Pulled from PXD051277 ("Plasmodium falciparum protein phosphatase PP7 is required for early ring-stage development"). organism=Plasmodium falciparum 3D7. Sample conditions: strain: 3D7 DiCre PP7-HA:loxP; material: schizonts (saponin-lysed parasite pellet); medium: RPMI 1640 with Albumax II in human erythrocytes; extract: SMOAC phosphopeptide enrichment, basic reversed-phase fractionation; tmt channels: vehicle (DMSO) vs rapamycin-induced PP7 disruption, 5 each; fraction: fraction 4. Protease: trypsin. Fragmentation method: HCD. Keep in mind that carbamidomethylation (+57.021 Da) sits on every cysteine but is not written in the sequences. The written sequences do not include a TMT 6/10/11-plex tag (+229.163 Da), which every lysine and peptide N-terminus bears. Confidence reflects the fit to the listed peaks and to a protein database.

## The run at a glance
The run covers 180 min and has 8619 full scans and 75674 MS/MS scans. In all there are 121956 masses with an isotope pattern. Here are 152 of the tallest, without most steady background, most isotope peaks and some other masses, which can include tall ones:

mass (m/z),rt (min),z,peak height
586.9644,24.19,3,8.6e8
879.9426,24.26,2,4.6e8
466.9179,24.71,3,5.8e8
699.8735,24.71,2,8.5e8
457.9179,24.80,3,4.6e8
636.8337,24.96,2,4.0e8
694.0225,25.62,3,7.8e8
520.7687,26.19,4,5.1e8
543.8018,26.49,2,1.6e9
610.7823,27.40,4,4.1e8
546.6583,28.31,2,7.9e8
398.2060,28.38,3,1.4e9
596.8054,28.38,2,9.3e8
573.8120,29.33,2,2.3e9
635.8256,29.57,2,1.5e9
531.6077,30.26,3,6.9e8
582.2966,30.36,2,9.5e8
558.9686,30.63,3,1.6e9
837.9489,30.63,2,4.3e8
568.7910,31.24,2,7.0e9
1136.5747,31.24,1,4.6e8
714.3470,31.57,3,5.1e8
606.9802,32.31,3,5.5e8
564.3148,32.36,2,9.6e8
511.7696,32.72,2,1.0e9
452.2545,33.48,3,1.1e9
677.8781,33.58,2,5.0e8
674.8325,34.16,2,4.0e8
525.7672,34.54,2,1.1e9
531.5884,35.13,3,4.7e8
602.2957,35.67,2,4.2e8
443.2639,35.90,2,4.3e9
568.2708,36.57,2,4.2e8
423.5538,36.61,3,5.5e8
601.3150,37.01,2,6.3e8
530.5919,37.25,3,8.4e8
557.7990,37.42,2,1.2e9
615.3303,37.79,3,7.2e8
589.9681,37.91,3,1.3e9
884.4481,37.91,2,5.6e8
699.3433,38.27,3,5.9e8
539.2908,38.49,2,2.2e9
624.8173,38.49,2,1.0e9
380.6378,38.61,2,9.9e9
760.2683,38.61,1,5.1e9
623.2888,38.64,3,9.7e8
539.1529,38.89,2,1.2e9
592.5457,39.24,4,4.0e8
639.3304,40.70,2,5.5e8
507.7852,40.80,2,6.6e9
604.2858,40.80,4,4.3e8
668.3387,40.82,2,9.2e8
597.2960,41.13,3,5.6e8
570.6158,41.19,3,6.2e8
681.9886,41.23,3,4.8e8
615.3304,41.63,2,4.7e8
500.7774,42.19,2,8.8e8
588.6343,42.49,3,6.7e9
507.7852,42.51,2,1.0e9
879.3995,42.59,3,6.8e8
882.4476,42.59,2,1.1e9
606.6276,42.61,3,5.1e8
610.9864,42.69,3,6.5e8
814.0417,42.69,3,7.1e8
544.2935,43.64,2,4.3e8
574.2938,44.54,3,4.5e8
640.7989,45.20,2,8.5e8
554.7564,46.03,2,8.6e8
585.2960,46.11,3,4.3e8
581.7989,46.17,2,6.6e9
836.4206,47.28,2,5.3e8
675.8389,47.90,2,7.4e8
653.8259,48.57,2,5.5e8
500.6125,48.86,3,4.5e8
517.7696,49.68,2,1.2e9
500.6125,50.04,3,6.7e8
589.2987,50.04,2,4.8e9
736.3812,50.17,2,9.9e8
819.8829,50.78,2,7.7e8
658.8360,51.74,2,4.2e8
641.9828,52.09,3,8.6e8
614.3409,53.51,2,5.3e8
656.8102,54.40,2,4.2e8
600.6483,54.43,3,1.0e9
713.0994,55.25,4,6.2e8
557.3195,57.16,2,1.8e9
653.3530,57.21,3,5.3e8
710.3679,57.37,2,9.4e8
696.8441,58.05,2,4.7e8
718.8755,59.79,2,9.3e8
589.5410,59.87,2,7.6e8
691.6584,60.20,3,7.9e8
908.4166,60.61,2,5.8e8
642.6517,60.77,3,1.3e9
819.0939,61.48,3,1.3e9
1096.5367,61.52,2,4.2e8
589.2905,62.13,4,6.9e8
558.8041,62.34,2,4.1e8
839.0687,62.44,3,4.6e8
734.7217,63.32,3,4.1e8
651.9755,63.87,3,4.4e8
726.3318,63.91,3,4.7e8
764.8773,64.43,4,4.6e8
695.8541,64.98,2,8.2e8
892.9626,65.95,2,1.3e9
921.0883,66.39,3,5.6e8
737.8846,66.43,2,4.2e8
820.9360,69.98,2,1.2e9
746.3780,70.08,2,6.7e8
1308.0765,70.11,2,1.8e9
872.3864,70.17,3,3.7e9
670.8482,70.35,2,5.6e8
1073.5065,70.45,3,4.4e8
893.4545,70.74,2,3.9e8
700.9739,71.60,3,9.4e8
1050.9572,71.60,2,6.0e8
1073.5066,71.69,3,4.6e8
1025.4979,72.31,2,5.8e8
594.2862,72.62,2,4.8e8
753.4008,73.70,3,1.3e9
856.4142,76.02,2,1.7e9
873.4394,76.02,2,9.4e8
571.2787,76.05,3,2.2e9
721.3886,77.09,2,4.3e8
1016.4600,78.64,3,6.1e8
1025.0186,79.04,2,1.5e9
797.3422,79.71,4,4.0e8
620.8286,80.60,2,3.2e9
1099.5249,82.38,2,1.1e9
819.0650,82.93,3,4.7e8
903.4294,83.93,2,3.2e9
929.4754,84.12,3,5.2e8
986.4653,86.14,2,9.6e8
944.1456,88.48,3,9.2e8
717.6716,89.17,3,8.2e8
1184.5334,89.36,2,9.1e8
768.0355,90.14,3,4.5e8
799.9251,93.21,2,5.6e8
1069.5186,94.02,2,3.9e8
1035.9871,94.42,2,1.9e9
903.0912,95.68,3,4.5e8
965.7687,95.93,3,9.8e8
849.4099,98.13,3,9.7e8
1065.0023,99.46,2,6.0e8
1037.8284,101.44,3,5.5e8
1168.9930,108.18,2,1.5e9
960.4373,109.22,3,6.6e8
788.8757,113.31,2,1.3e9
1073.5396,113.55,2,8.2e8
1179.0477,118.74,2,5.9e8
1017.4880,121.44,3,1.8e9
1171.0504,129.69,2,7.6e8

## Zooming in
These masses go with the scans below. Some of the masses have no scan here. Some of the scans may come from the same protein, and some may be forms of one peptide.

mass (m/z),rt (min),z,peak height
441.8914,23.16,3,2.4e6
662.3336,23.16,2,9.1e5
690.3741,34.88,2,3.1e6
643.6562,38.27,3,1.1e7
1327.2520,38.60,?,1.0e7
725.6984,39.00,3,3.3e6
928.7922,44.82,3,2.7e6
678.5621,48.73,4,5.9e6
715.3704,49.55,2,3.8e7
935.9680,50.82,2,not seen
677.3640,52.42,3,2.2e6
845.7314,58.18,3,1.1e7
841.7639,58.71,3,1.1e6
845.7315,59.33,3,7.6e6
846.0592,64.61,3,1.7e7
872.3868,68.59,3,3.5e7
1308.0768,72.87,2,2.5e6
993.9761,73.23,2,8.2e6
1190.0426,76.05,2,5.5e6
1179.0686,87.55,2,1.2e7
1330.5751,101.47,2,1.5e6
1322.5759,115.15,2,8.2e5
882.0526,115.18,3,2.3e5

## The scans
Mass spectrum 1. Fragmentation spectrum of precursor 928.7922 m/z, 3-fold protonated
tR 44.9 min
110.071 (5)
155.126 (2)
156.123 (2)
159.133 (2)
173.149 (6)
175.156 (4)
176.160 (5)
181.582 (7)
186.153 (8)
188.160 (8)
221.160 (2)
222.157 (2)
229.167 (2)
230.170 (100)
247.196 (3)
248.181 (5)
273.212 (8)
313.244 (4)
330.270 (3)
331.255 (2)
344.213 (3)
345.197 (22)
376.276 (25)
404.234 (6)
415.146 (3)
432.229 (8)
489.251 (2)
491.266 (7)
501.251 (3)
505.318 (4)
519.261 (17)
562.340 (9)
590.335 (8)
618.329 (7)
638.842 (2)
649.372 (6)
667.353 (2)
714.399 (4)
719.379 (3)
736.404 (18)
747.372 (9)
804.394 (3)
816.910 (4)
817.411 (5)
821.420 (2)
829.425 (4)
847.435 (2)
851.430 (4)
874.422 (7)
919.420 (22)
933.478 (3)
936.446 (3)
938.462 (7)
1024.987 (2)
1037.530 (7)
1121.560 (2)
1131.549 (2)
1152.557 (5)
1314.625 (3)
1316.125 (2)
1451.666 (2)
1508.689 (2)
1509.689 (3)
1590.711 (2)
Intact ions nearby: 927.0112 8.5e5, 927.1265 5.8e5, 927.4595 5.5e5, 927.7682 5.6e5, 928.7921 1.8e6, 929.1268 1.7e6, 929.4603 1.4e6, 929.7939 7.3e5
Candidates:
  DSSVEGDKGPSDDVSDSSGEK [0.99]
Source protein: Endoplasmin, putative (PF3D7_1222300, Q8I0V4)
Fragment assignments:
m/z 230.170: intact tag
m/z 345.197: b1
m/z 376.276: y1
m/z 404.234: a2
m/z 415.146: int. PSDD
m/z 432.229: b2
m/z 491.266: a3
m/z 501.251: b3-H2O
m/z 505.318: y2
m/z 519.261: b3
m/z 562.340: y3
m/z 590.335: a4
m/z 618.329: b4
m/z 638.842: b8(2+)
m/z 649.372: y4
m/z 667.353: b9(2+)
m/z 719.379: y5-NH3
m/z 736.404: y5
m/z 747.372: b5
m/z 804.394: b6
m/z 816.910: b12(2+)
m/z 817.411: b12(2+) isotope
m/z 851.430: y6
m/z 874.422: b13(2+)
m/z 919.420: b7
m/z 933.478: y14(2+)
m/z 938.462: y7
m/z 1024.987: b16(2+)
m/z 1037.530: y8
m/z 1152.557: y9
m/z 1451.666: y12
m/z 1508.689: y13
m/z 1509.689: y13 isotope

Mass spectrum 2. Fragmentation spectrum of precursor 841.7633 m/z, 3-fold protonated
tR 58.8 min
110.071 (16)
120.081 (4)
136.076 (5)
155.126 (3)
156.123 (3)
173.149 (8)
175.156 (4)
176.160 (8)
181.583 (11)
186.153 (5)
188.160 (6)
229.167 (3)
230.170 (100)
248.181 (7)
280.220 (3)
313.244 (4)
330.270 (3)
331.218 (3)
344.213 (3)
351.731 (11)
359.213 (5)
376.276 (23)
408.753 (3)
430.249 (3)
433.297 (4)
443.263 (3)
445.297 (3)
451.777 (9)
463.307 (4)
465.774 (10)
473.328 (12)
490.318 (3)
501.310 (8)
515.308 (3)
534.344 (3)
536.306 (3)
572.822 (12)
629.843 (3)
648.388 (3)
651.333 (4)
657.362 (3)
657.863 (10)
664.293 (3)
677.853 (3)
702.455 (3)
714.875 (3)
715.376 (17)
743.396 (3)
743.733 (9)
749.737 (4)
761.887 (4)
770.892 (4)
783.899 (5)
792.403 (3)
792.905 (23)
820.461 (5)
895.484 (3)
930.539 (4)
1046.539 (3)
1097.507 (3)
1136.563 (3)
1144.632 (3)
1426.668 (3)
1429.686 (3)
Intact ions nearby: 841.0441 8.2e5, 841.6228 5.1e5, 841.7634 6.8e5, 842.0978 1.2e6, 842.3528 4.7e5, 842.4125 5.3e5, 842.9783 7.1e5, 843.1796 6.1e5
Candidates:
  KDNNVDNESNDKSDEL [0.90]
Source protein: Endoplasmin, putative (PF3D7_1222300, Q8I0V4)
Fragment assignments:
m/z 230.170: intact tag
m/z 351.731: b2(2+)
m/z 408.753: b3(2+)
m/z 465.774: b4(2+)
m/z 515.308: b5(2+)
m/z 572.822: b6(2+)
m/z 629.843: b7(2+)
m/z 702.455: b2
m/z 820.461: y5
m/z 930.539: b4
m/z 1136.563: y8
m/z 1144.632: b6

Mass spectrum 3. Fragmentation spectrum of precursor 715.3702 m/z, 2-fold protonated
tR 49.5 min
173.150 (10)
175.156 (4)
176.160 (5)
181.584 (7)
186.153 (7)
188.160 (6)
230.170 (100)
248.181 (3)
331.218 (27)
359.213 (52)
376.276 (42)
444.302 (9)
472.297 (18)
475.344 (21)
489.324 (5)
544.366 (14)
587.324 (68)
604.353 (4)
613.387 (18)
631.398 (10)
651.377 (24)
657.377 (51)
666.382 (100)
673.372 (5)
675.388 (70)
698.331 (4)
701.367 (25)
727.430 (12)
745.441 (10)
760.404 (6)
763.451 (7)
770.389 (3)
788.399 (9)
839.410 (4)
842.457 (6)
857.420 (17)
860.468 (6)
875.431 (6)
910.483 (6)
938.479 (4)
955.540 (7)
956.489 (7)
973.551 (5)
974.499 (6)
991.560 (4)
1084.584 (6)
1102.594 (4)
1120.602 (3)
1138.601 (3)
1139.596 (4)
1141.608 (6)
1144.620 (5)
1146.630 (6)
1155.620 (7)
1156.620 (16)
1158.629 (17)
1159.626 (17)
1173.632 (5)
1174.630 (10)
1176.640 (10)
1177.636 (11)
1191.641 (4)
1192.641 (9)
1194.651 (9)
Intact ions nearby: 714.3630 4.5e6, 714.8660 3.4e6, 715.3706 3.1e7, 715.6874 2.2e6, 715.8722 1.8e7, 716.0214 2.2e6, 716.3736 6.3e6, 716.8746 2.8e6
Candidates:
  ELDNSS[Phospho]VK [0.99]
Source protein: Mediator of RNA polymerase II transcription subunit 17, putative (PF3D7_0520200, Q8I3Q8)
Fragment assignments:
m/z 230.170: intact tag
m/z 331.218: a1
m/z 359.213: b1
m/z 376.276: y1
m/z 444.302: a2
m/z 472.297: b2
m/z 475.344: y2
m/z 544.366: y3-H3PO4
m/z 587.324: b3
m/z 631.398: y4-H3PO4
m/z 666.382: parent-H3PO4(2+)
m/z 673.372: a4
m/z 701.367: b4
m/z 745.441: y5-H3PO4
m/z 760.404: a5
m/z 770.389: b5-H2O
m/z 788.399: b5
m/z 857.420: b6-H3PO4
m/z 860.468: y6-H3PO4
m/z 956.489: b7-H3PO4
m/z 973.551: y7-H3PO4

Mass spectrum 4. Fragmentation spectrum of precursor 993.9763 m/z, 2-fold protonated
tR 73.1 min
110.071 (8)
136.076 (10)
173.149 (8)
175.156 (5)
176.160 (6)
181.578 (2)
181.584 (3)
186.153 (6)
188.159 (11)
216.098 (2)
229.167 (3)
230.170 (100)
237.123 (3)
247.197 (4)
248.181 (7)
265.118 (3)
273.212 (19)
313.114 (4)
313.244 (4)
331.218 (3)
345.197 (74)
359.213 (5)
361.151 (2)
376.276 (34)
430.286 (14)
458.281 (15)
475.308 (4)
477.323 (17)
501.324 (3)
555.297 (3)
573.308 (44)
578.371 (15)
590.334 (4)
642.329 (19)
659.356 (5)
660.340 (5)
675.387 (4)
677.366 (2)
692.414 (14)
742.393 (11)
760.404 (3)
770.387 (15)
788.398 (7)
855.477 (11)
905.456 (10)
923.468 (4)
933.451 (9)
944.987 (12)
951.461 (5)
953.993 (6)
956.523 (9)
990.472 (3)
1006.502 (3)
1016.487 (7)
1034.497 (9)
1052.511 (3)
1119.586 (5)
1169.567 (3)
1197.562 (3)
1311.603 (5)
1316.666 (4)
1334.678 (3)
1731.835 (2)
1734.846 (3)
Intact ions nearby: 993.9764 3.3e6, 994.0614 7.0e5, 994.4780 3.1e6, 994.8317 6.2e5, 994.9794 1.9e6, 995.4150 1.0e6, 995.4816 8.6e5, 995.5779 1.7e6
Candidates:
  DIDS[Phospho]QYTYNTTK [0.65]
  DIDSQYT[Phospho]YNTTK [0.30]
The fragments leave the site open.
Source protein: Mediator of RNA polymerase II transcription subunit 17, putative (PF3D7_0520200, Q8I3Q8)
Fragment assignments for the leading candidate:
m/z 136.076: immonium Y
m/z 216.098: int. NT
m/z 230.170: intact tag
m/z 237.123: int. YT-CO
m/z 265.118: int. YT
m/z 345.197: b1
m/z 376.276: y1
m/z 430.286: a2
m/z 458.281: b2
m/z 477.323: y2
m/z 555.297: b3-H2O
m/z 573.308: b3
m/z 578.371: y3
m/z 642.329: b4-H3PO4
m/z 675.387: y4-NH3
m/z 692.414: y4
m/z 770.387: b5-H3PO4
m/z 855.477: y5
m/z 933.451: b6-H3PO4
m/z 944.987: parent-H3PO4(2+)
m/z 956.523: y6
m/z 1034.497: b7-H3PO4
m/z 1119.586: y7
m/z 1197.562: b8-H3PO4
m/z 1311.603: b9-H3PO4
m/z 1316.666: y9-H3PO4

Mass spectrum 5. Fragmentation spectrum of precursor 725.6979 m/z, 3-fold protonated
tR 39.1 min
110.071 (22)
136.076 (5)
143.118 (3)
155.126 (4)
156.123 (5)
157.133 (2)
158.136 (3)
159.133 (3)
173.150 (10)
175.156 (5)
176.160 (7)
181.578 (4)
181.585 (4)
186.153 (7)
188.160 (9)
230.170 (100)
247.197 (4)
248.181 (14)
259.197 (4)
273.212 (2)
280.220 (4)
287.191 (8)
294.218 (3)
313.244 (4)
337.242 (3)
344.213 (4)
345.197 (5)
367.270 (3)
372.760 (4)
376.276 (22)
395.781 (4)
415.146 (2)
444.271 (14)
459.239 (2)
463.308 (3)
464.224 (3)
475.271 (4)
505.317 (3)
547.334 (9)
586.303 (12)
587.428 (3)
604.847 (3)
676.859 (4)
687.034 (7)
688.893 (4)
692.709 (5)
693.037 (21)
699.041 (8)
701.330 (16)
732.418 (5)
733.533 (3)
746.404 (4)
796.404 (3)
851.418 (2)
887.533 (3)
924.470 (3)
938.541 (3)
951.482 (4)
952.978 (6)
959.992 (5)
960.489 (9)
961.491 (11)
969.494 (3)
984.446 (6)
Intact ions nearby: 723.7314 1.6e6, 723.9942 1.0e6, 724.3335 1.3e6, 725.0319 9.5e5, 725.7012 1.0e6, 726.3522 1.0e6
Candidates:
  GPSDDVS[Phospho]DSSGEKK [0.98]
Source protein: Endoplasmin, putative (PF3D7_1222300, Q8I0V4)
Fragment assignments:
m/z 230.170: intact tag
m/z 259.197: a1
m/z 287.191: b1
m/z 367.270: y2(2+)
m/z 376.276: y1
m/z 415.146: int. PSDD
m/z 547.334: y6(2+)
m/z 586.303: b4
m/z 604.847: y7(2+)
m/z 688.893: y9-H3PO4(2+)
m/z 693.037: parent-H3PO4(3+)
m/z 701.330: b5
m/z 733.533: y2
m/z 746.404: y10-H3PO4(2+)
m/z 851.418: b13-H3PO4(2+)
m/z 984.446: b8-H3PO4

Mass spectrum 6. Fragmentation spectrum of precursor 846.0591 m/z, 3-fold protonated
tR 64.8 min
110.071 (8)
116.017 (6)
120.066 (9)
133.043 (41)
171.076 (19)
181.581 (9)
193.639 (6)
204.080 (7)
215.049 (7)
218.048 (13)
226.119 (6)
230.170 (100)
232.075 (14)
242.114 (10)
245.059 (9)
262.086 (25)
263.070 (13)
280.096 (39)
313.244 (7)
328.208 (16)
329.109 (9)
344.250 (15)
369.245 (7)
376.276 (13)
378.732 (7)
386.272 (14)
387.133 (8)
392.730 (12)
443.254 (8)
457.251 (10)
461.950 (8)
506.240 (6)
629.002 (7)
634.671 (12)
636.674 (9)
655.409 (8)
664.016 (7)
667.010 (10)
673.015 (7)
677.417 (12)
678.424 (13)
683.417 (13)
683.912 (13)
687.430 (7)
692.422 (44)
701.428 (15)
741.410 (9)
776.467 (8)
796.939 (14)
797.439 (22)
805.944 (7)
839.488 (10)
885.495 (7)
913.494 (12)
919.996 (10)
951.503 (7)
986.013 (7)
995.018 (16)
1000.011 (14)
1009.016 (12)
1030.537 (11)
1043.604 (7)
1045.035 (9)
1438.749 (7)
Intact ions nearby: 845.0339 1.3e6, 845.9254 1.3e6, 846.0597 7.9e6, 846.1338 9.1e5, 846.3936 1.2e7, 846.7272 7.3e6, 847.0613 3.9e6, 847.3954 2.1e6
Candidates:
  RLSS[Phospho]EEIKPAGCCSAACT via the M+1 peak [0.30]
  RLS[Phospho]SEEIKPAGCCSAACT via the M+1 peak [0.10]
  none of these [0.60]
The fragments leave the site open.
Source protein: Inner membrane complex protein 1c, putative (PF3D7_1003600, Q8IK01), if the peptide is right
Fragment assignments for the leading candidate:
m/z 120.066: y1
m/z 133.043: immonium C(cam)
m/z 193.639: b1(2+)
m/z 226.119: int. PAG
m/z 230.170: intact tag
m/z 262.086: y2-H2O
m/z 280.096: y2
m/z 328.208: b4-H3PO4(2+)
m/z 386.272: b1
m/z 392.730: b5-H3PO4(2+)
m/z 457.251: b6-H3PO4(2+)
m/z 506.240: b6(2+)
m/z 655.409: b4-H3PO4
m/z 692.422: b8-H3PO4(2+)
m/z 741.410: b8(2+)
m/z 776.467: b10-H3PO4(2+)
m/z 913.494: b6-H3PO4

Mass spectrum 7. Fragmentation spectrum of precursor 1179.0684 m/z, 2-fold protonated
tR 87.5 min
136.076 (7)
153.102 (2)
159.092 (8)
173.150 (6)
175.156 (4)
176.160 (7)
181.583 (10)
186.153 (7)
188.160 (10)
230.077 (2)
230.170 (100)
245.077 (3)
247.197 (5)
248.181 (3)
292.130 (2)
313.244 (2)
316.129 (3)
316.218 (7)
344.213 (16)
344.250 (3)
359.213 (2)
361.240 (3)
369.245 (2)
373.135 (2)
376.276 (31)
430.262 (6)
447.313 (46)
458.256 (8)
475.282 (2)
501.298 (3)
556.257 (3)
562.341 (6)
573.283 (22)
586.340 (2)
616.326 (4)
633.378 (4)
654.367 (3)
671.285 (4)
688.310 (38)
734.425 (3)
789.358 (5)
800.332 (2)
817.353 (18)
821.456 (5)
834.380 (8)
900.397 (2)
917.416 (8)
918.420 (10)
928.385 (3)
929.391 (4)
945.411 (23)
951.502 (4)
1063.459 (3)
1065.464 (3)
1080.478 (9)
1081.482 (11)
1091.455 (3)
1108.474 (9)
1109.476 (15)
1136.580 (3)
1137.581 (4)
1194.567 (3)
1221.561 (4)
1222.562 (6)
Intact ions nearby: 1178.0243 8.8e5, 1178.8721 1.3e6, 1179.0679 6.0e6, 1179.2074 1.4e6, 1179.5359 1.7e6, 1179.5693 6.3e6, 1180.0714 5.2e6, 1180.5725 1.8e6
Candidates:
  NNDDEQYIWESTADAK [0.99]
Source protein: Endoplasmin, putative (PF3D7_1222300, Q8I0V4)
Fragment assignments:
m/z 136.076: immonium Y
m/z 159.092: immonium W
m/z 230.077: int. ND
m/z 230.170: intact tag
m/z 245.077: int. DE
m/z 292.130: int. QY
m/z 316.129: int. WE
m/z 316.218: a1
m/z 344.213: b1
m/z 373.135: int. DEQ
m/z 376.276: y1
m/z 430.262: a2
m/z 447.313: y2
m/z 458.256: b2
m/z 556.257: b3-NH3
m/z 562.341: y3
m/z 573.283: b3
m/z 616.326: y9-H2O(2+)
m/z 633.378: y4
m/z 671.285: b4-NH3
m/z 688.310: b4
m/z 734.425: y5
m/z 789.358: a5
m/z 800.332: b5-NH3
m/z 817.353: b5
m/z 821.456: y6
m/z 917.416: a6
m/z 918.420: a6 isotope
m/z 928.385: b6-NH3
m/z 929.391: b6-NH3 isotope
m/z 945.411: b6
m/z 1080.478: a7
m/z 1081.482: a7 isotope
m/z 1091.455: b7-NH3
m/z 1108.474: b7
m/z 1136.580: y8
m/z 1137.581: y8 isotope
m/z 1221.561: b8

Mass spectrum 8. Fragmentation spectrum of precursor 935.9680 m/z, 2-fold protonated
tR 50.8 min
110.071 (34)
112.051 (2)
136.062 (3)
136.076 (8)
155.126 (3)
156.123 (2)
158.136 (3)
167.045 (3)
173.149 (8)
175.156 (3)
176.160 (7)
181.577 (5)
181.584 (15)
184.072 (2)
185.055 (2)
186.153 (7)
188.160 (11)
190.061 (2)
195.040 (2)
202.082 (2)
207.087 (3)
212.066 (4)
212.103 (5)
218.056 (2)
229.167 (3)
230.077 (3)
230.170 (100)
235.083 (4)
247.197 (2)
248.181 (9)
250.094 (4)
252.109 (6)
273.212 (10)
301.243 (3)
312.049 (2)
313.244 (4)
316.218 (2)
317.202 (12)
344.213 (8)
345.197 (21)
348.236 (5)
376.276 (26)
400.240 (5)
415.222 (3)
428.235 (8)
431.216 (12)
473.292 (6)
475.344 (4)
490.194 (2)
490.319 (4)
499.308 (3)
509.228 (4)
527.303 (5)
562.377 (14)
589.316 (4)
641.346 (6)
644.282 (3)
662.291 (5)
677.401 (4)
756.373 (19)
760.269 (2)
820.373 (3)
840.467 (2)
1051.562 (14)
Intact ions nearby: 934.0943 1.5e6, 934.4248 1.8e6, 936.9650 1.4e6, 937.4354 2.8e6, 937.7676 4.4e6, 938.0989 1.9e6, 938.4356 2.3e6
Candidates:
  DM[Oxidation]VNDPNYDSVK [0.99]
Source protein: Endoplasmin, putative (PF3D7_1222300, Q8I0V4)
Fragment assignments:
m/z 136.076: immonium Y
m/z 230.170: intact tag
m/z 317.202: a1
m/z 345.197: b1
m/z 376.276: y1
m/z 428.235: b2-CH4SO
m/z 475.344: y2
m/z 490.194: int. DPNY
m/z 527.303: b3-CH4SO
m/z 562.377: y3
m/z 641.346: b4-CH4SO
m/z 677.401: y4
m/z 756.373: b5-CH4SO
m/z 820.373: b5
m/z 840.467: y5
m/z 1051.562: y7

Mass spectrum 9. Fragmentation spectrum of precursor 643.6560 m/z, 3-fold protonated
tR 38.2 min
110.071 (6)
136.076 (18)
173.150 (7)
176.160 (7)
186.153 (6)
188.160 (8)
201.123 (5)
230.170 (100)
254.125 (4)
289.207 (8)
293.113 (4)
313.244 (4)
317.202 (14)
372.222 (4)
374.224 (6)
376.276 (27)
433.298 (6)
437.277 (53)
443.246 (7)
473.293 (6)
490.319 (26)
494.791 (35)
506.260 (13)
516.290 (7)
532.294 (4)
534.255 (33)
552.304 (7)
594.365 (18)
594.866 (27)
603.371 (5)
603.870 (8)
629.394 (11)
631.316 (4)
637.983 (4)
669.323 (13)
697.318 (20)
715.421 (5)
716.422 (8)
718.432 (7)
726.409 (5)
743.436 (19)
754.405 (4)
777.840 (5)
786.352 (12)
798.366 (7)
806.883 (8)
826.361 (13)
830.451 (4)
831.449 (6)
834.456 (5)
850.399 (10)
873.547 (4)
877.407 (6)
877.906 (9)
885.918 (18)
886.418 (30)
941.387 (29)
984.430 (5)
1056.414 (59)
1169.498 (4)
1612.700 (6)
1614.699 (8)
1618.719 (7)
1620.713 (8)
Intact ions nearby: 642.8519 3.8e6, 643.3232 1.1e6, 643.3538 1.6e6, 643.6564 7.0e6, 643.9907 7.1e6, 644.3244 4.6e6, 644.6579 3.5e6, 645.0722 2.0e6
Candidates:
  SGCYEDDINRNK [0.99]
Source protein: Endoplasmin, putative (PF3D7_1222300, Q8I0V4)
Fragment assignments:
m/z 136.076: immonium Y
m/z 230.170: intact tag
m/z 289.207: a1
m/z 293.113: int. YE
m/z 317.202: b1
m/z 372.222: y4-NH3(2+)
m/z 374.224: b2
m/z 376.276: y1
m/z 437.277: y5(2+)
m/z 473.293: y2-NH3
m/z 490.319: y2
m/z 494.791: y6(2+)
m/z 506.260: a3
m/z 534.255: b3
m/z 552.304: y7(2+)
m/z 629.394: y3-NH3
m/z 637.983: parent-NH3(3+)
m/z 669.323: a4
m/z 697.318: b4
m/z 743.436: y4-NH3
m/z 798.366: y11-NH3(2+)
m/z 806.883: y11(2+)
m/z 826.361: b5
m/z 873.547: y5
m/z 941.387: b6
m/z 1056.414: b7
m/z 1169.498: b8

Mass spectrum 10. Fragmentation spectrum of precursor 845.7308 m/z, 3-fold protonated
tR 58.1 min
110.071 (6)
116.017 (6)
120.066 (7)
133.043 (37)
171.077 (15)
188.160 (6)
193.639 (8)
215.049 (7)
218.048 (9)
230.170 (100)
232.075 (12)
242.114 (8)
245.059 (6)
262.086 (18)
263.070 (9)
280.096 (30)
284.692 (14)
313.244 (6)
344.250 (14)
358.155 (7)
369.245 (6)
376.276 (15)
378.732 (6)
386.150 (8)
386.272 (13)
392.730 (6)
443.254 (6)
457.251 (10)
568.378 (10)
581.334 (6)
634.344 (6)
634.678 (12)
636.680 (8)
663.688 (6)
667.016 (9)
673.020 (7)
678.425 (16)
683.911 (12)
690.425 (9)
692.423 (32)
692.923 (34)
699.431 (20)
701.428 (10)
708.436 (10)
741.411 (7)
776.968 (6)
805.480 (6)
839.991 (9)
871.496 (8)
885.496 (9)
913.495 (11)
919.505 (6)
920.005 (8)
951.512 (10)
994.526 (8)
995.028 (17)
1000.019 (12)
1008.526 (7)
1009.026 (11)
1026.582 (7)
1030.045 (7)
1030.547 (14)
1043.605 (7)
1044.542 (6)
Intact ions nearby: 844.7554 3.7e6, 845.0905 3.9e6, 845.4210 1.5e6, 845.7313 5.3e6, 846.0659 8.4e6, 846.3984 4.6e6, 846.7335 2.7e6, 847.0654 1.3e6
Candidates:
  RLS[Phospho]SEEIKPAGCCSAACT [0.98]
Source protein: Inner membrane complex protein 1c, putative (PF3D7_1003600, Q8IK01)
Fragment assignments:
m/z 120.066: y1
m/z 133.043: immonium C(cam)
m/z 193.639: b1(2+)
m/z 230.170: intact tag
m/z 262.086: y2-H2O
m/z 280.096: y2
m/z 284.692: b3-H3PO4(2+)
m/z 386.150: int. PAGC
m/z 386.272: b1
m/z 392.730: b5-H3PO4(2+)
m/z 457.251: b6-H3PO4(2+)
m/z 568.378: b3-H3PO4
m/z 692.423: b8-H3PO4(2+)
m/z 692.923: b8-H3PO4(2+) isotope
m/z 741.411: b8(2+)
m/z 913.495: b6-H3PO4
m/z 1008.526: b14-H3PO4(2+)
m/z 1009.026: b14-H3PO4(2+) isotope
m/z 1026.582: b7-H3PO4

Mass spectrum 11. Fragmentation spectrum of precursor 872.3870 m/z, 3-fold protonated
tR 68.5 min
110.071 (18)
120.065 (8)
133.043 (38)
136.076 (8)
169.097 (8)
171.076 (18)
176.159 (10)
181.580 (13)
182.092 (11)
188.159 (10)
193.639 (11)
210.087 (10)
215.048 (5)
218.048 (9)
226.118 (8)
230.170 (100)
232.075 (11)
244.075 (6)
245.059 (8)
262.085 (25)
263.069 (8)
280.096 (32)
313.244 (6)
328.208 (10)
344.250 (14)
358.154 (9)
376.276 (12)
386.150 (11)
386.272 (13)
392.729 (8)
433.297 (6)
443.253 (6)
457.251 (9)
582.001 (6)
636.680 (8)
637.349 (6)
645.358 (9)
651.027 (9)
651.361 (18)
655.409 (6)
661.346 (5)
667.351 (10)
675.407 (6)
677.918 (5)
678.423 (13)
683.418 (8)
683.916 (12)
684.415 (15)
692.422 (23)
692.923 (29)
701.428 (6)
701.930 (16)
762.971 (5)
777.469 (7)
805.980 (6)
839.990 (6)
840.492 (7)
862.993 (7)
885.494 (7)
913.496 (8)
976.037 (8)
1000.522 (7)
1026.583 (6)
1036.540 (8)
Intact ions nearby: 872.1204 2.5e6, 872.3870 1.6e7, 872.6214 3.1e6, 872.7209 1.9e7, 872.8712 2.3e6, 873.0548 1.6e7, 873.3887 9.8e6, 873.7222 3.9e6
Against scan 10, this peptide measures about 79.97 Da heavier. The peaks in common include that scan's b1, b1(2+), y1 and y2.
Candidates:
  RLSS[Phospho]EEIKPAGCCS[Phospho]AACT [0.65]
  RLS[Phospho]SEEIKPAGCCS[Phospho]AACT [0.25]
The fragments leave the site open.
Source protein: Inner membrane complex protein 1c, putative (PF3D7_1003600, Q8IK01)
Fragment assignments for the leading candidate:
m/z 120.065: y1
m/z 133.043: immonium C(cam)
m/z 193.639: b1(2+)
m/z 226.118: int. PAG
m/z 230.170: intact tag
m/z 262.085: y2-H2O
m/z 280.096: y2
m/z 328.208: b4-H3PO4(2+)
m/z 386.150: int. PAGC
m/z 386.272: b1
m/z 392.729: b5-H3PO4(2+)
m/z 457.251: b6-H3PO4(2+)
m/z 655.409: b4-H3PO4
m/z 692.422: b8-H3PO4(2+)
m/z 692.923: b8-H3PO4(2+) isotope
m/z 913.496: b6-H3PO4
m/z 1026.583: b7-H3PO4

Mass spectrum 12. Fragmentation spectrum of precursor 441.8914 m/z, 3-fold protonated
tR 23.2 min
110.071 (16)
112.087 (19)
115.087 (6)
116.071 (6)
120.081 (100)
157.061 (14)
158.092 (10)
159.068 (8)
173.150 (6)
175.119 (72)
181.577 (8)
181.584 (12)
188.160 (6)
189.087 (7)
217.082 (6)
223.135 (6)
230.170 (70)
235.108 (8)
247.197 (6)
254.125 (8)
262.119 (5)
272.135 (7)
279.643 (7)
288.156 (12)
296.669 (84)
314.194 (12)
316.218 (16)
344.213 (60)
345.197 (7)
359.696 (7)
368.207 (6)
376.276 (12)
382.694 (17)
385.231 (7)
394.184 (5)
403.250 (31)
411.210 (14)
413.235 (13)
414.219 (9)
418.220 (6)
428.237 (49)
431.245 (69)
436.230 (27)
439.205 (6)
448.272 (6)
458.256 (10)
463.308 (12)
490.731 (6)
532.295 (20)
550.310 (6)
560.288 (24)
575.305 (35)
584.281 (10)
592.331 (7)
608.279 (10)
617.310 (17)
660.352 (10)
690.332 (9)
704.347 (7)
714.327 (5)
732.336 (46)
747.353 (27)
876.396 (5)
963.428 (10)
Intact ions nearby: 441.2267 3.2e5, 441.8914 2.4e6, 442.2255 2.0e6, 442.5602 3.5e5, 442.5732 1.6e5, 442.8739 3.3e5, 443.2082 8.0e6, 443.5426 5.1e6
Candidates:
  NSEGDFNRR [0.99]
Source protein: TMEM205-like domain-containing protein (PF3D7_1237700, Q8I546)
Fragment assignments:
m/z 112.087: immonium R-NH3
m/z 120.081: immonium F
m/z 158.092: y1-NH3
m/z 175.119: y1
m/z 189.087: int. SE-CO
m/z 217.082: int. SE
m/z 223.135: y3(2+)
m/z 230.170: intact tag
m/z 262.119: int. FN
m/z 288.156: y4-NH3(2+)
m/z 296.669: y4(2+)
m/z 314.194: y2-NH3
m/z 316.218: a1
m/z 344.213: b1
m/z 382.694: y6(2+)
m/z 403.250: a2
m/z 413.235: b2-H2O
m/z 414.219: b2-NH3
m/z 418.220: int. FNR
m/z 428.237: y3-NH3
m/z 431.245: b2
m/z 490.731: y8(2+)
m/z 532.295: a3
m/z 560.288: b3
m/z 575.305: y4-NH3
m/z 592.331: y4
m/z 617.310: b4
m/z 690.332: y5-NH3
m/z 714.327: b5-H2O
m/z 732.336: b5
m/z 747.353: y6-NH3
m/z 876.396: y7-NH3
m/z 963.428: y8-NH3

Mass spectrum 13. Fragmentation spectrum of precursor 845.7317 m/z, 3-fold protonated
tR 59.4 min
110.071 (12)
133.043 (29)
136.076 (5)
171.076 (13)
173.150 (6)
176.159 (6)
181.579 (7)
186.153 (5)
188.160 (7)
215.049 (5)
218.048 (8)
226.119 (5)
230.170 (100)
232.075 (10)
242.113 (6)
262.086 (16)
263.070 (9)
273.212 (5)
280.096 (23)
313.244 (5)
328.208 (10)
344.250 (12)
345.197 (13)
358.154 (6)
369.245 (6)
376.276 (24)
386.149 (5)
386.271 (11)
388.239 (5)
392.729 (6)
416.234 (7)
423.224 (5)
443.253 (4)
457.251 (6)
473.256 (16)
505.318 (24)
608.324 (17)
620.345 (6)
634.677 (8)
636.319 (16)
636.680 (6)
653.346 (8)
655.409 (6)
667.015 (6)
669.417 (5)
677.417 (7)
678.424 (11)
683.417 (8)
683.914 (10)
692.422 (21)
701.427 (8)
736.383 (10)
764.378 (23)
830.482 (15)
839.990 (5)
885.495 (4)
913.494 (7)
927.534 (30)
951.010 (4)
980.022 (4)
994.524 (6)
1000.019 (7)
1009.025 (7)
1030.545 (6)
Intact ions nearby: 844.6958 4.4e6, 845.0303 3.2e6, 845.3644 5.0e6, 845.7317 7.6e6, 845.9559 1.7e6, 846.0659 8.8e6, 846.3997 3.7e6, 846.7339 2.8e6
Candidates:
  RLSS[Phospho]EEIKPAGCCSAACT [0.65]
  RLS[Phospho]SEEIKPAGCCSAACT [0.25]
The fragments leave the site open.
Source protein: Inner membrane complex protein 1c, putative (PF3D7_1003600, Q8IK01)
Fragment assignments for the leading candidate:
m/z 133.043: immonium C(cam)
m/z 230.170: intact tag
m/z 262.086: y2-H2O
m/z 280.096: y2
m/z 328.208: b4-H3PO4(2+)
m/z 386.271: b1
m/z 392.729: b5-H3PO4(2+)
m/z 457.251: b6-H3PO4(2+)
m/z 655.409: b4-H3PO4
m/z 692.422: b8-H3PO4(2+)
m/z 913.494: b6-H3PO4
Probably co-isolated: DAGYQPPLDEK [z=2] - y1 376.276, b2 416.234, b3 473.256, y2 505.318, y3 620.345, b4 636.319, b5 764.378, y5 830.482, y6 927.534

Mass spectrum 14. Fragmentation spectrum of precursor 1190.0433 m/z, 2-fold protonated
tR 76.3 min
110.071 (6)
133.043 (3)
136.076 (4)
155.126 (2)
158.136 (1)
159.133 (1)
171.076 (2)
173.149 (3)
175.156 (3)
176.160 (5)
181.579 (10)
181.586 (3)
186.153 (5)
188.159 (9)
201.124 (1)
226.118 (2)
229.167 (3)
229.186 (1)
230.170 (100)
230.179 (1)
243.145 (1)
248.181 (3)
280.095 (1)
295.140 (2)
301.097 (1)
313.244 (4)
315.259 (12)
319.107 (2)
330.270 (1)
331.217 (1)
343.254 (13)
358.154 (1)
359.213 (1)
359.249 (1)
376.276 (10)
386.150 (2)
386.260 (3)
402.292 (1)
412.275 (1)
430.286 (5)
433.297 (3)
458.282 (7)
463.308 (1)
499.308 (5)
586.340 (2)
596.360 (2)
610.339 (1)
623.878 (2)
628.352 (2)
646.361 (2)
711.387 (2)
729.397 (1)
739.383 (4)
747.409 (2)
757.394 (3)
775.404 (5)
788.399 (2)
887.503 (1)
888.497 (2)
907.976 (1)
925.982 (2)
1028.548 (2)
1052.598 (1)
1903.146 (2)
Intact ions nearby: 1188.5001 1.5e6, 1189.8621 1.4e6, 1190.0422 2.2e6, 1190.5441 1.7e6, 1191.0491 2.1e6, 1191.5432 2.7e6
Candidates:
  LSSEEIKPAGCCS[Phospho]AACT [0.85]
  none of these [0.15]
Source protein: Inner membrane complex protein 1c, putative (PF3D7_1003600, Q8IK01)
Fragment assignments:
m/z 133.043: immonium C(cam)
m/z 230.170: intact tag
m/z 280.095: y2
m/z 315.259: a1
m/z 343.254: b1
m/z 402.292: a2
m/z 412.275: b2-H2O
m/z 430.286: b2
m/z 499.308: b3-H2O
m/z 628.352: b4-H2O
m/z 646.361: b4
m/z 747.409: a5
m/z 757.394: b5-H2O
m/z 775.404: b5

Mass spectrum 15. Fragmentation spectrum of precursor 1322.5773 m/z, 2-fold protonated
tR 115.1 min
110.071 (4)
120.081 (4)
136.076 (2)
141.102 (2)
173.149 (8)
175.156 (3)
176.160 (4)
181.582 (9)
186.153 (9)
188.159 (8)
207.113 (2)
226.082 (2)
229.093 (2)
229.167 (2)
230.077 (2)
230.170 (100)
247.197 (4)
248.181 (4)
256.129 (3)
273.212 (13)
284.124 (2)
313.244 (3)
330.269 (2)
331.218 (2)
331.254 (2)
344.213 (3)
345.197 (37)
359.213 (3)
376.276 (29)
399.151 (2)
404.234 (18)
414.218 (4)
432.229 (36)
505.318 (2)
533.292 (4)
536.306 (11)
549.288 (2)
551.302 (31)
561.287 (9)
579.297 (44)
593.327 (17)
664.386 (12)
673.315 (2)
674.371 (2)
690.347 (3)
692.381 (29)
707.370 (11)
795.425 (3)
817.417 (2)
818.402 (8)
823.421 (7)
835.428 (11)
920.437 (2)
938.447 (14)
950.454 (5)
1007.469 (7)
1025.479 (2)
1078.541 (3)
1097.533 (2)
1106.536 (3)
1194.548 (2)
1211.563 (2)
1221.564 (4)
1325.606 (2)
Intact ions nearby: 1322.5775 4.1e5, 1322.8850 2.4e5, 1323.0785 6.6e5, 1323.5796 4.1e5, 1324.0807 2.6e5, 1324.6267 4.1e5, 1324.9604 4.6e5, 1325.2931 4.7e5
Candidates:
  DSFLMDS[Phospho]VDNNFDQNGCK [0.99]
Source protein: Mediator of RNA polymerase II transcription subunit 17, putative (PF3D7_0520200, Q8I3Q8)
Fragment assignments:
m/z 120.081: immonium F
m/z 229.093: int. NN
m/z 230.077: int. DN
m/z 230.170: intact tag
m/z 345.197: b1
m/z 376.276: y1
m/z 404.234: a2
m/z 414.218: b2-H2O
m/z 432.229: b2
m/z 536.306: y2
m/z 551.302: a3
m/z 561.287: b3-H2O
m/z 579.297: b3
m/z 593.327: y3
m/z 664.386: a4
m/z 674.371: b4-H2O
m/z 690.347: y4-NH3
m/z 692.381: b4
m/z 707.370: y4
m/z 795.425: a5
m/z 818.402: y5-NH3
m/z 823.421: b5
m/z 835.428: y5
m/z 920.437: b6-H2O
m/z 938.447: b6
m/z 950.454: y6
m/z 1007.469: b7-H3PO4
m/z 1097.533: y7
m/z 1106.536: b8-H3PO4
m/z 1194.548: y8-NH3
m/z 1211.563: y8
m/z 1221.564: b9-H3PO4
m/z 1325.606: y9

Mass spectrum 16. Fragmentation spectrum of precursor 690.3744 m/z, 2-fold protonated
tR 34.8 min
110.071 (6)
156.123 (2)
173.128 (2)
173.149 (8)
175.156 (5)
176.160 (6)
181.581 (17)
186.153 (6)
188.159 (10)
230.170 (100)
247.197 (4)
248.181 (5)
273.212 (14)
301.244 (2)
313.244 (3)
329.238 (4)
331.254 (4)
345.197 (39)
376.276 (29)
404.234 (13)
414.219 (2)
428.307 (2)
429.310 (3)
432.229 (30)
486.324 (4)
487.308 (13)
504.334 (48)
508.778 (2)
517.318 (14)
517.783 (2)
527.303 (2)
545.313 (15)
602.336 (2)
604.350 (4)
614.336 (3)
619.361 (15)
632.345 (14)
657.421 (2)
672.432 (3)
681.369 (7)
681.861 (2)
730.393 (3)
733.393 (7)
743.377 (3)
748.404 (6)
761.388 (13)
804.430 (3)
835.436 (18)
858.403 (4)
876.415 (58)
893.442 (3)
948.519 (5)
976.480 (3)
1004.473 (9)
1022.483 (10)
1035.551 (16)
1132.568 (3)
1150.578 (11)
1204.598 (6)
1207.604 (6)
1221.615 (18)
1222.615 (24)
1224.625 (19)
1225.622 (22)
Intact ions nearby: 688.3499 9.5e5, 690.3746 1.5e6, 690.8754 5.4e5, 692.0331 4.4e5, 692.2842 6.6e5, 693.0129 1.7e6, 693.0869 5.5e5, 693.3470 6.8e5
Candidates:
  DSLSEDQK [0.99]
Source protein: V-type proton ATPase catalytic subunit A (vapA, Q76NM6)
Fragment assignments:
m/z 230.170: intact tag
m/z 345.197: b1
m/z 376.276: y1
m/z 404.234: a2
m/z 414.219: b2-H2O
m/z 432.229: b2
m/z 486.324: y2-H2O
m/z 487.308: y2-NH3
m/z 504.334: y2
m/z 517.318: a3
m/z 527.303: b3-H2O
m/z 545.313: b3
m/z 602.336: y3-NH3
m/z 604.350: a4
m/z 614.336: b4-H2O
m/z 619.361: y3
m/z 632.345: b4
m/z 681.369: parent-H2O(2+)
m/z 681.861: parent-NH3(2+)
m/z 730.393: y4-H2O
m/z 733.393: a5
m/z 743.377: b5-H2O
m/z 748.404: y4
m/z 761.388: b5
m/z 835.436: y5
m/z 858.403: b6-H2O
m/z 876.415: b6
m/z 948.519: y6
m/z 976.480: a7
m/z 1004.473: b7
m/z 1035.551: y7

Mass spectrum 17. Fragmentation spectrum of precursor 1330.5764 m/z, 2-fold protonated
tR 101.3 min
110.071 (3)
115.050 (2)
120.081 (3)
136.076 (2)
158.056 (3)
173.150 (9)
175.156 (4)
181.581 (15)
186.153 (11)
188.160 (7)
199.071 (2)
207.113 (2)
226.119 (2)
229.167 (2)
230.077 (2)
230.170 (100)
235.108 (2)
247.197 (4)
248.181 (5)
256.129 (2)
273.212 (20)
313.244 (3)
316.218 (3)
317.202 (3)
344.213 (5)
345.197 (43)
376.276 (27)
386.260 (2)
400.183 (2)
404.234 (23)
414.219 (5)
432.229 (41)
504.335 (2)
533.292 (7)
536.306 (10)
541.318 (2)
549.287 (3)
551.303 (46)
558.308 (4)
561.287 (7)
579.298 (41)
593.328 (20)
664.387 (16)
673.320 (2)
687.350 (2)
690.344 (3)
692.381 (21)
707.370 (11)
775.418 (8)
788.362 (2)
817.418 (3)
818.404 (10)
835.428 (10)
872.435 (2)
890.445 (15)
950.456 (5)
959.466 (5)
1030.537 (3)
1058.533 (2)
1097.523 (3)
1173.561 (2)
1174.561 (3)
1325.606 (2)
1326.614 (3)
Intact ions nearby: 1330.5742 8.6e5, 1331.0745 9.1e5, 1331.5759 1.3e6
Compared with scan 15, the neutral mass is about 16.00 Da heavier. Shared peaks include that scan's y1, y2, y3, y4, y5, y6, y7 and y9.
Candidates:
  DSFLM[Oxidation]DS[Phospho]VDNNFDQNGCK [0.99]
Source protein: Mediator of RNA polymerase II transcription subunit 17, putative (PF3D7_0520200, Q8I3Q8)
Fragment assignments:
m/z 120.081: immonium F
m/z 207.113: int. SF-CO
m/z 230.077: int. DN
m/z 230.170: intact tag
m/z 235.108: int. SF
m/z 317.202: a1
m/z 345.197: b1
m/z 376.276: y1
m/z 404.234: a2
m/z 414.219: b2-H2O
m/z 432.229: b2
m/z 536.306: y2
m/z 551.303: a3
m/z 561.287: b3-H2O
m/z 579.298: b3
m/z 593.328: y3
m/z 664.387: a4
m/z 690.344: y4-NH3
m/z 692.381: b4
m/z 707.370: y4
m/z 775.418: b5-CH4SO
m/z 818.404: y5-NH3
m/z 835.428: y5
m/z 890.445: b6-CH4SO
m/z 950.456: y6
m/z 1097.523: y7
m/z 1325.606: y9
m/z 1326.614: y9 isotope

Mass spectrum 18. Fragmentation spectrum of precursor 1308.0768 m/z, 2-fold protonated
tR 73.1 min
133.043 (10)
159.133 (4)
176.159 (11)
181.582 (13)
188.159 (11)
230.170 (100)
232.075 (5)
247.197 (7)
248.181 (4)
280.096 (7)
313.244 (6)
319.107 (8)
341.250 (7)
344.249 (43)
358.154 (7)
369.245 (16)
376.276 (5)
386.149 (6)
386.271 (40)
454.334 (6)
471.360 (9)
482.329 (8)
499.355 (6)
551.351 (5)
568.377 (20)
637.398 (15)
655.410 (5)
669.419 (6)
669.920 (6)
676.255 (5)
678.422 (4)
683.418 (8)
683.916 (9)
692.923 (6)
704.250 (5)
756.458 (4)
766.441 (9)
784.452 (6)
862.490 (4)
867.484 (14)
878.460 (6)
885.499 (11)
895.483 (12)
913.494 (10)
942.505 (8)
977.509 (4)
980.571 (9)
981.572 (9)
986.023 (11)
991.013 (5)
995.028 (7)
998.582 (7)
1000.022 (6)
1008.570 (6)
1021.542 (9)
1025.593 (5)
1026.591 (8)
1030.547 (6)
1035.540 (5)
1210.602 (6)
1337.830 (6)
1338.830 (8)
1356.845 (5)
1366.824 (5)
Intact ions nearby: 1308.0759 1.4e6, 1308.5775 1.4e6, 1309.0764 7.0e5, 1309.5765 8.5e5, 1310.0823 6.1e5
Candidates:
  RLS[Phospho]SEEIKPAGCCS[Phospho]AACT [0.60]
  RLSS[Phospho]EEIKPAGCCS[Phospho]AACT [0.30]
The fragments leave the site open.
Source protein: Inner membrane complex protein 1c, putative (PF3D7_1003600, Q8IK01)
Fragment assignments for the leading candidate:
m/z 133.043: immonium C(cam)
m/z 230.170: intact tag
m/z 280.096: y2
m/z 386.271: b1
m/z 471.360: a2
m/z 482.329: b2-NH3
m/z 499.355: b2
m/z 568.377: b3-H3PO4
m/z 655.410: b4-H3PO4
m/z 784.452: b5-H3PO4
m/z 913.494: b6-H3PO4
m/z 1026.591: b7-H3PO4

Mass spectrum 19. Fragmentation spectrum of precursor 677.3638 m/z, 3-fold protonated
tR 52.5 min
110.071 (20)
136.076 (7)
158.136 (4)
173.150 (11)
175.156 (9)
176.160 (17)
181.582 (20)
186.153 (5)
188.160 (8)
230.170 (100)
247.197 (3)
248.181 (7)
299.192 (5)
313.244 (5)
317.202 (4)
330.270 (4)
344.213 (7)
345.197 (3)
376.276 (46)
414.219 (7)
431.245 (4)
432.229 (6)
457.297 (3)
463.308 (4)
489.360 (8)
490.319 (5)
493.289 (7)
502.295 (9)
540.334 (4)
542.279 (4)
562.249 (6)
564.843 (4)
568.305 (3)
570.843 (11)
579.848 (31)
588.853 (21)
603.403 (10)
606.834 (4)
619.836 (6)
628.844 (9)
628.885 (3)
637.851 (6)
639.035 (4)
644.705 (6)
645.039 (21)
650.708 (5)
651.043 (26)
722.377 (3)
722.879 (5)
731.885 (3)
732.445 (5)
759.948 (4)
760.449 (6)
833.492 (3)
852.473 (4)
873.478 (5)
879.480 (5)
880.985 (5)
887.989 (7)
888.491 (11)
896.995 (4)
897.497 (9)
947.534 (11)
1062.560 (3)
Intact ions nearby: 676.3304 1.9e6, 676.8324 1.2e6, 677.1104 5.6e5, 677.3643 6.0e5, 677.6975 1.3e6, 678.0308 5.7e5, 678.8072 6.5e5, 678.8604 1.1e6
Candidates:
  S[Phospho]DKVDNTENIK [0.99]
Source protein: Mediator of RNA polymerase II transcription subunit 17, putative (PF3D7_0520200, Q8I3Q8)
Fragment assignments:
m/z 230.170: intact tag
m/z 376.276: y1
m/z 414.219: b2-H3PO4
m/z 489.360: y2
m/z 493.289: b5-H3PO4(2+)
m/z 542.279: b5(2+)
m/z 603.403: y3
m/z 644.705: parent-H3PO4(3+)
m/z 722.377: b9-H3PO4(2+)
m/z 722.879: b9-H3PO4(2+) isotope
m/z 732.445: y4
m/z 759.948: y9(2+)
m/z 760.449: y9(2+) isotope
m/z 833.492: y5
m/z 947.534: y6
m/z 1062.560: y7

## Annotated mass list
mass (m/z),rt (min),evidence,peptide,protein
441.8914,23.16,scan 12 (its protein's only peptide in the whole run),NSEGDFNRR,TMEM205-like domain-containing protein (Q8I546) (rests on one peptide)
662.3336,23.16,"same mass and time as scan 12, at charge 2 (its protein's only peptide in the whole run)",NSEGDFNRR,TMEM205-like domain-containing protein (Q8I546) (rests on one peptide)
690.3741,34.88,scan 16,DSLSEDQK,vapA
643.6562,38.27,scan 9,SGCYEDDINRNK,"Endoplasmin, putative (Q8I0V4)"
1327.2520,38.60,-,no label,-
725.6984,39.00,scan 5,GPSDDVS[Phospho]DSSGEKK,"Endoplasmin, putative (Q8I0V4)"
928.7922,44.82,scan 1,DSSVEGDKGPSDDVSDSSGEK,"Endoplasmin, putative (Q8I0V4)"
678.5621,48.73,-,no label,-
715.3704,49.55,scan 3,ELDNSS[Phospho]VK,"Mediator of RNA polymerase II transcription subunit 17, putative (Q8I3Q8)"
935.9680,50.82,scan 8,DM[Oxidation]VNDPNYDSVK,"Endoplasmin, putative (Q8I0V4)"
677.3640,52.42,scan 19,S[Phospho]DKVDNTENIK,"Mediator of RNA polymerase II transcription subunit 17, putative (Q8I3Q8)"
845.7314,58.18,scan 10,RLS[Phospho]SEEIKPAGCCSAACT,"Inner membrane complex protein 1c, putative (Q8IK01)"
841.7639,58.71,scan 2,KDNNVDNESNDKSDEL,"Endoplasmin, putative (Q8I0V4)"
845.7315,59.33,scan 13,RLSS[Phospho]EEIKPAGCCSAACT (site uncertain),"Inner membrane complex protein 1c, putative (Q8IK01)"
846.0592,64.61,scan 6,RLSS[Phospho]EEIKPAGCCSAACT via the M+1 peak (only a guess),"Inner membrane complex protein 1c, putative (Q8IK01), if the peptide is right"
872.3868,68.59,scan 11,RLSS[Phospho]EEIKPAGCCS[Phospho]AACT (site uncertain),"Inner membrane complex protein 1c, putative (Q8IK01)"
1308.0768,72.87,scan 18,RLS[Phospho]SEEIKPAGCCS[Phospho]AACT (site uncertain),"Inner membrane complex protein 1c, putative (Q8IK01)"
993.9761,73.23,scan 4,DIDS[Phospho]QYTYNTTK (site uncertain),"Mediator of RNA polymerase II transcription subunit 17, putative (Q8I3Q8)"
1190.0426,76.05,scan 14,LSSEEIKPAGCCS[Phospho]AACT,"Inner membrane complex protein 1c, putative (Q8IK01)"
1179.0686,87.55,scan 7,NNDDEQYIWESTADAK,"Endoplasmin, putative (Q8I0V4)"
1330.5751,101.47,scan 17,DSFLM[Oxidation]DS[Phospho]VDNNFDQNGCK,"Mediator of RNA polymerase II transcription subunit 17, putative (Q8I3Q8)"
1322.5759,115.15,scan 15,DSFLMDS[Phospho]VDNNFDQNGCK,"Mediator of RNA polymerase II transcription subunit 17, putative (Q8I3Q8)"
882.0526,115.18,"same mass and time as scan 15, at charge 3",DSFLMDS[Phospho]VDNNFDQNGCK,"Mediator of RNA polymerase II transcription subunit 17, putative (Q8I3Q8)"

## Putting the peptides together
- Scans 1, 2, 5, 7, 8 and 9: 6 peptides of Endoplasmin, putative (PF3D7_1222300, Q8I0V4). These scans cover residues 29-50, 210-225, 294-305, 516-527 and 806-821 of its 821 residues.
- Scans 3, 4, 15, 17 and 19: 4 peptides of Mediator of RNA polymerase II transcription subunit 17, putative (PF3D7_0520200, Q8I3Q8). These scans cover residues 294-301, 318-335, 560-571 and 575-585 of its 697 residues.
- Scans 10, 11, 13, 14 and 18: 2 peptides of Inner membrane complex protein 1c, putative (PF3D7_1003600, Q8IK01). These scans cover residues 264-281 of its 281 residues. Scan 6 may belong here too.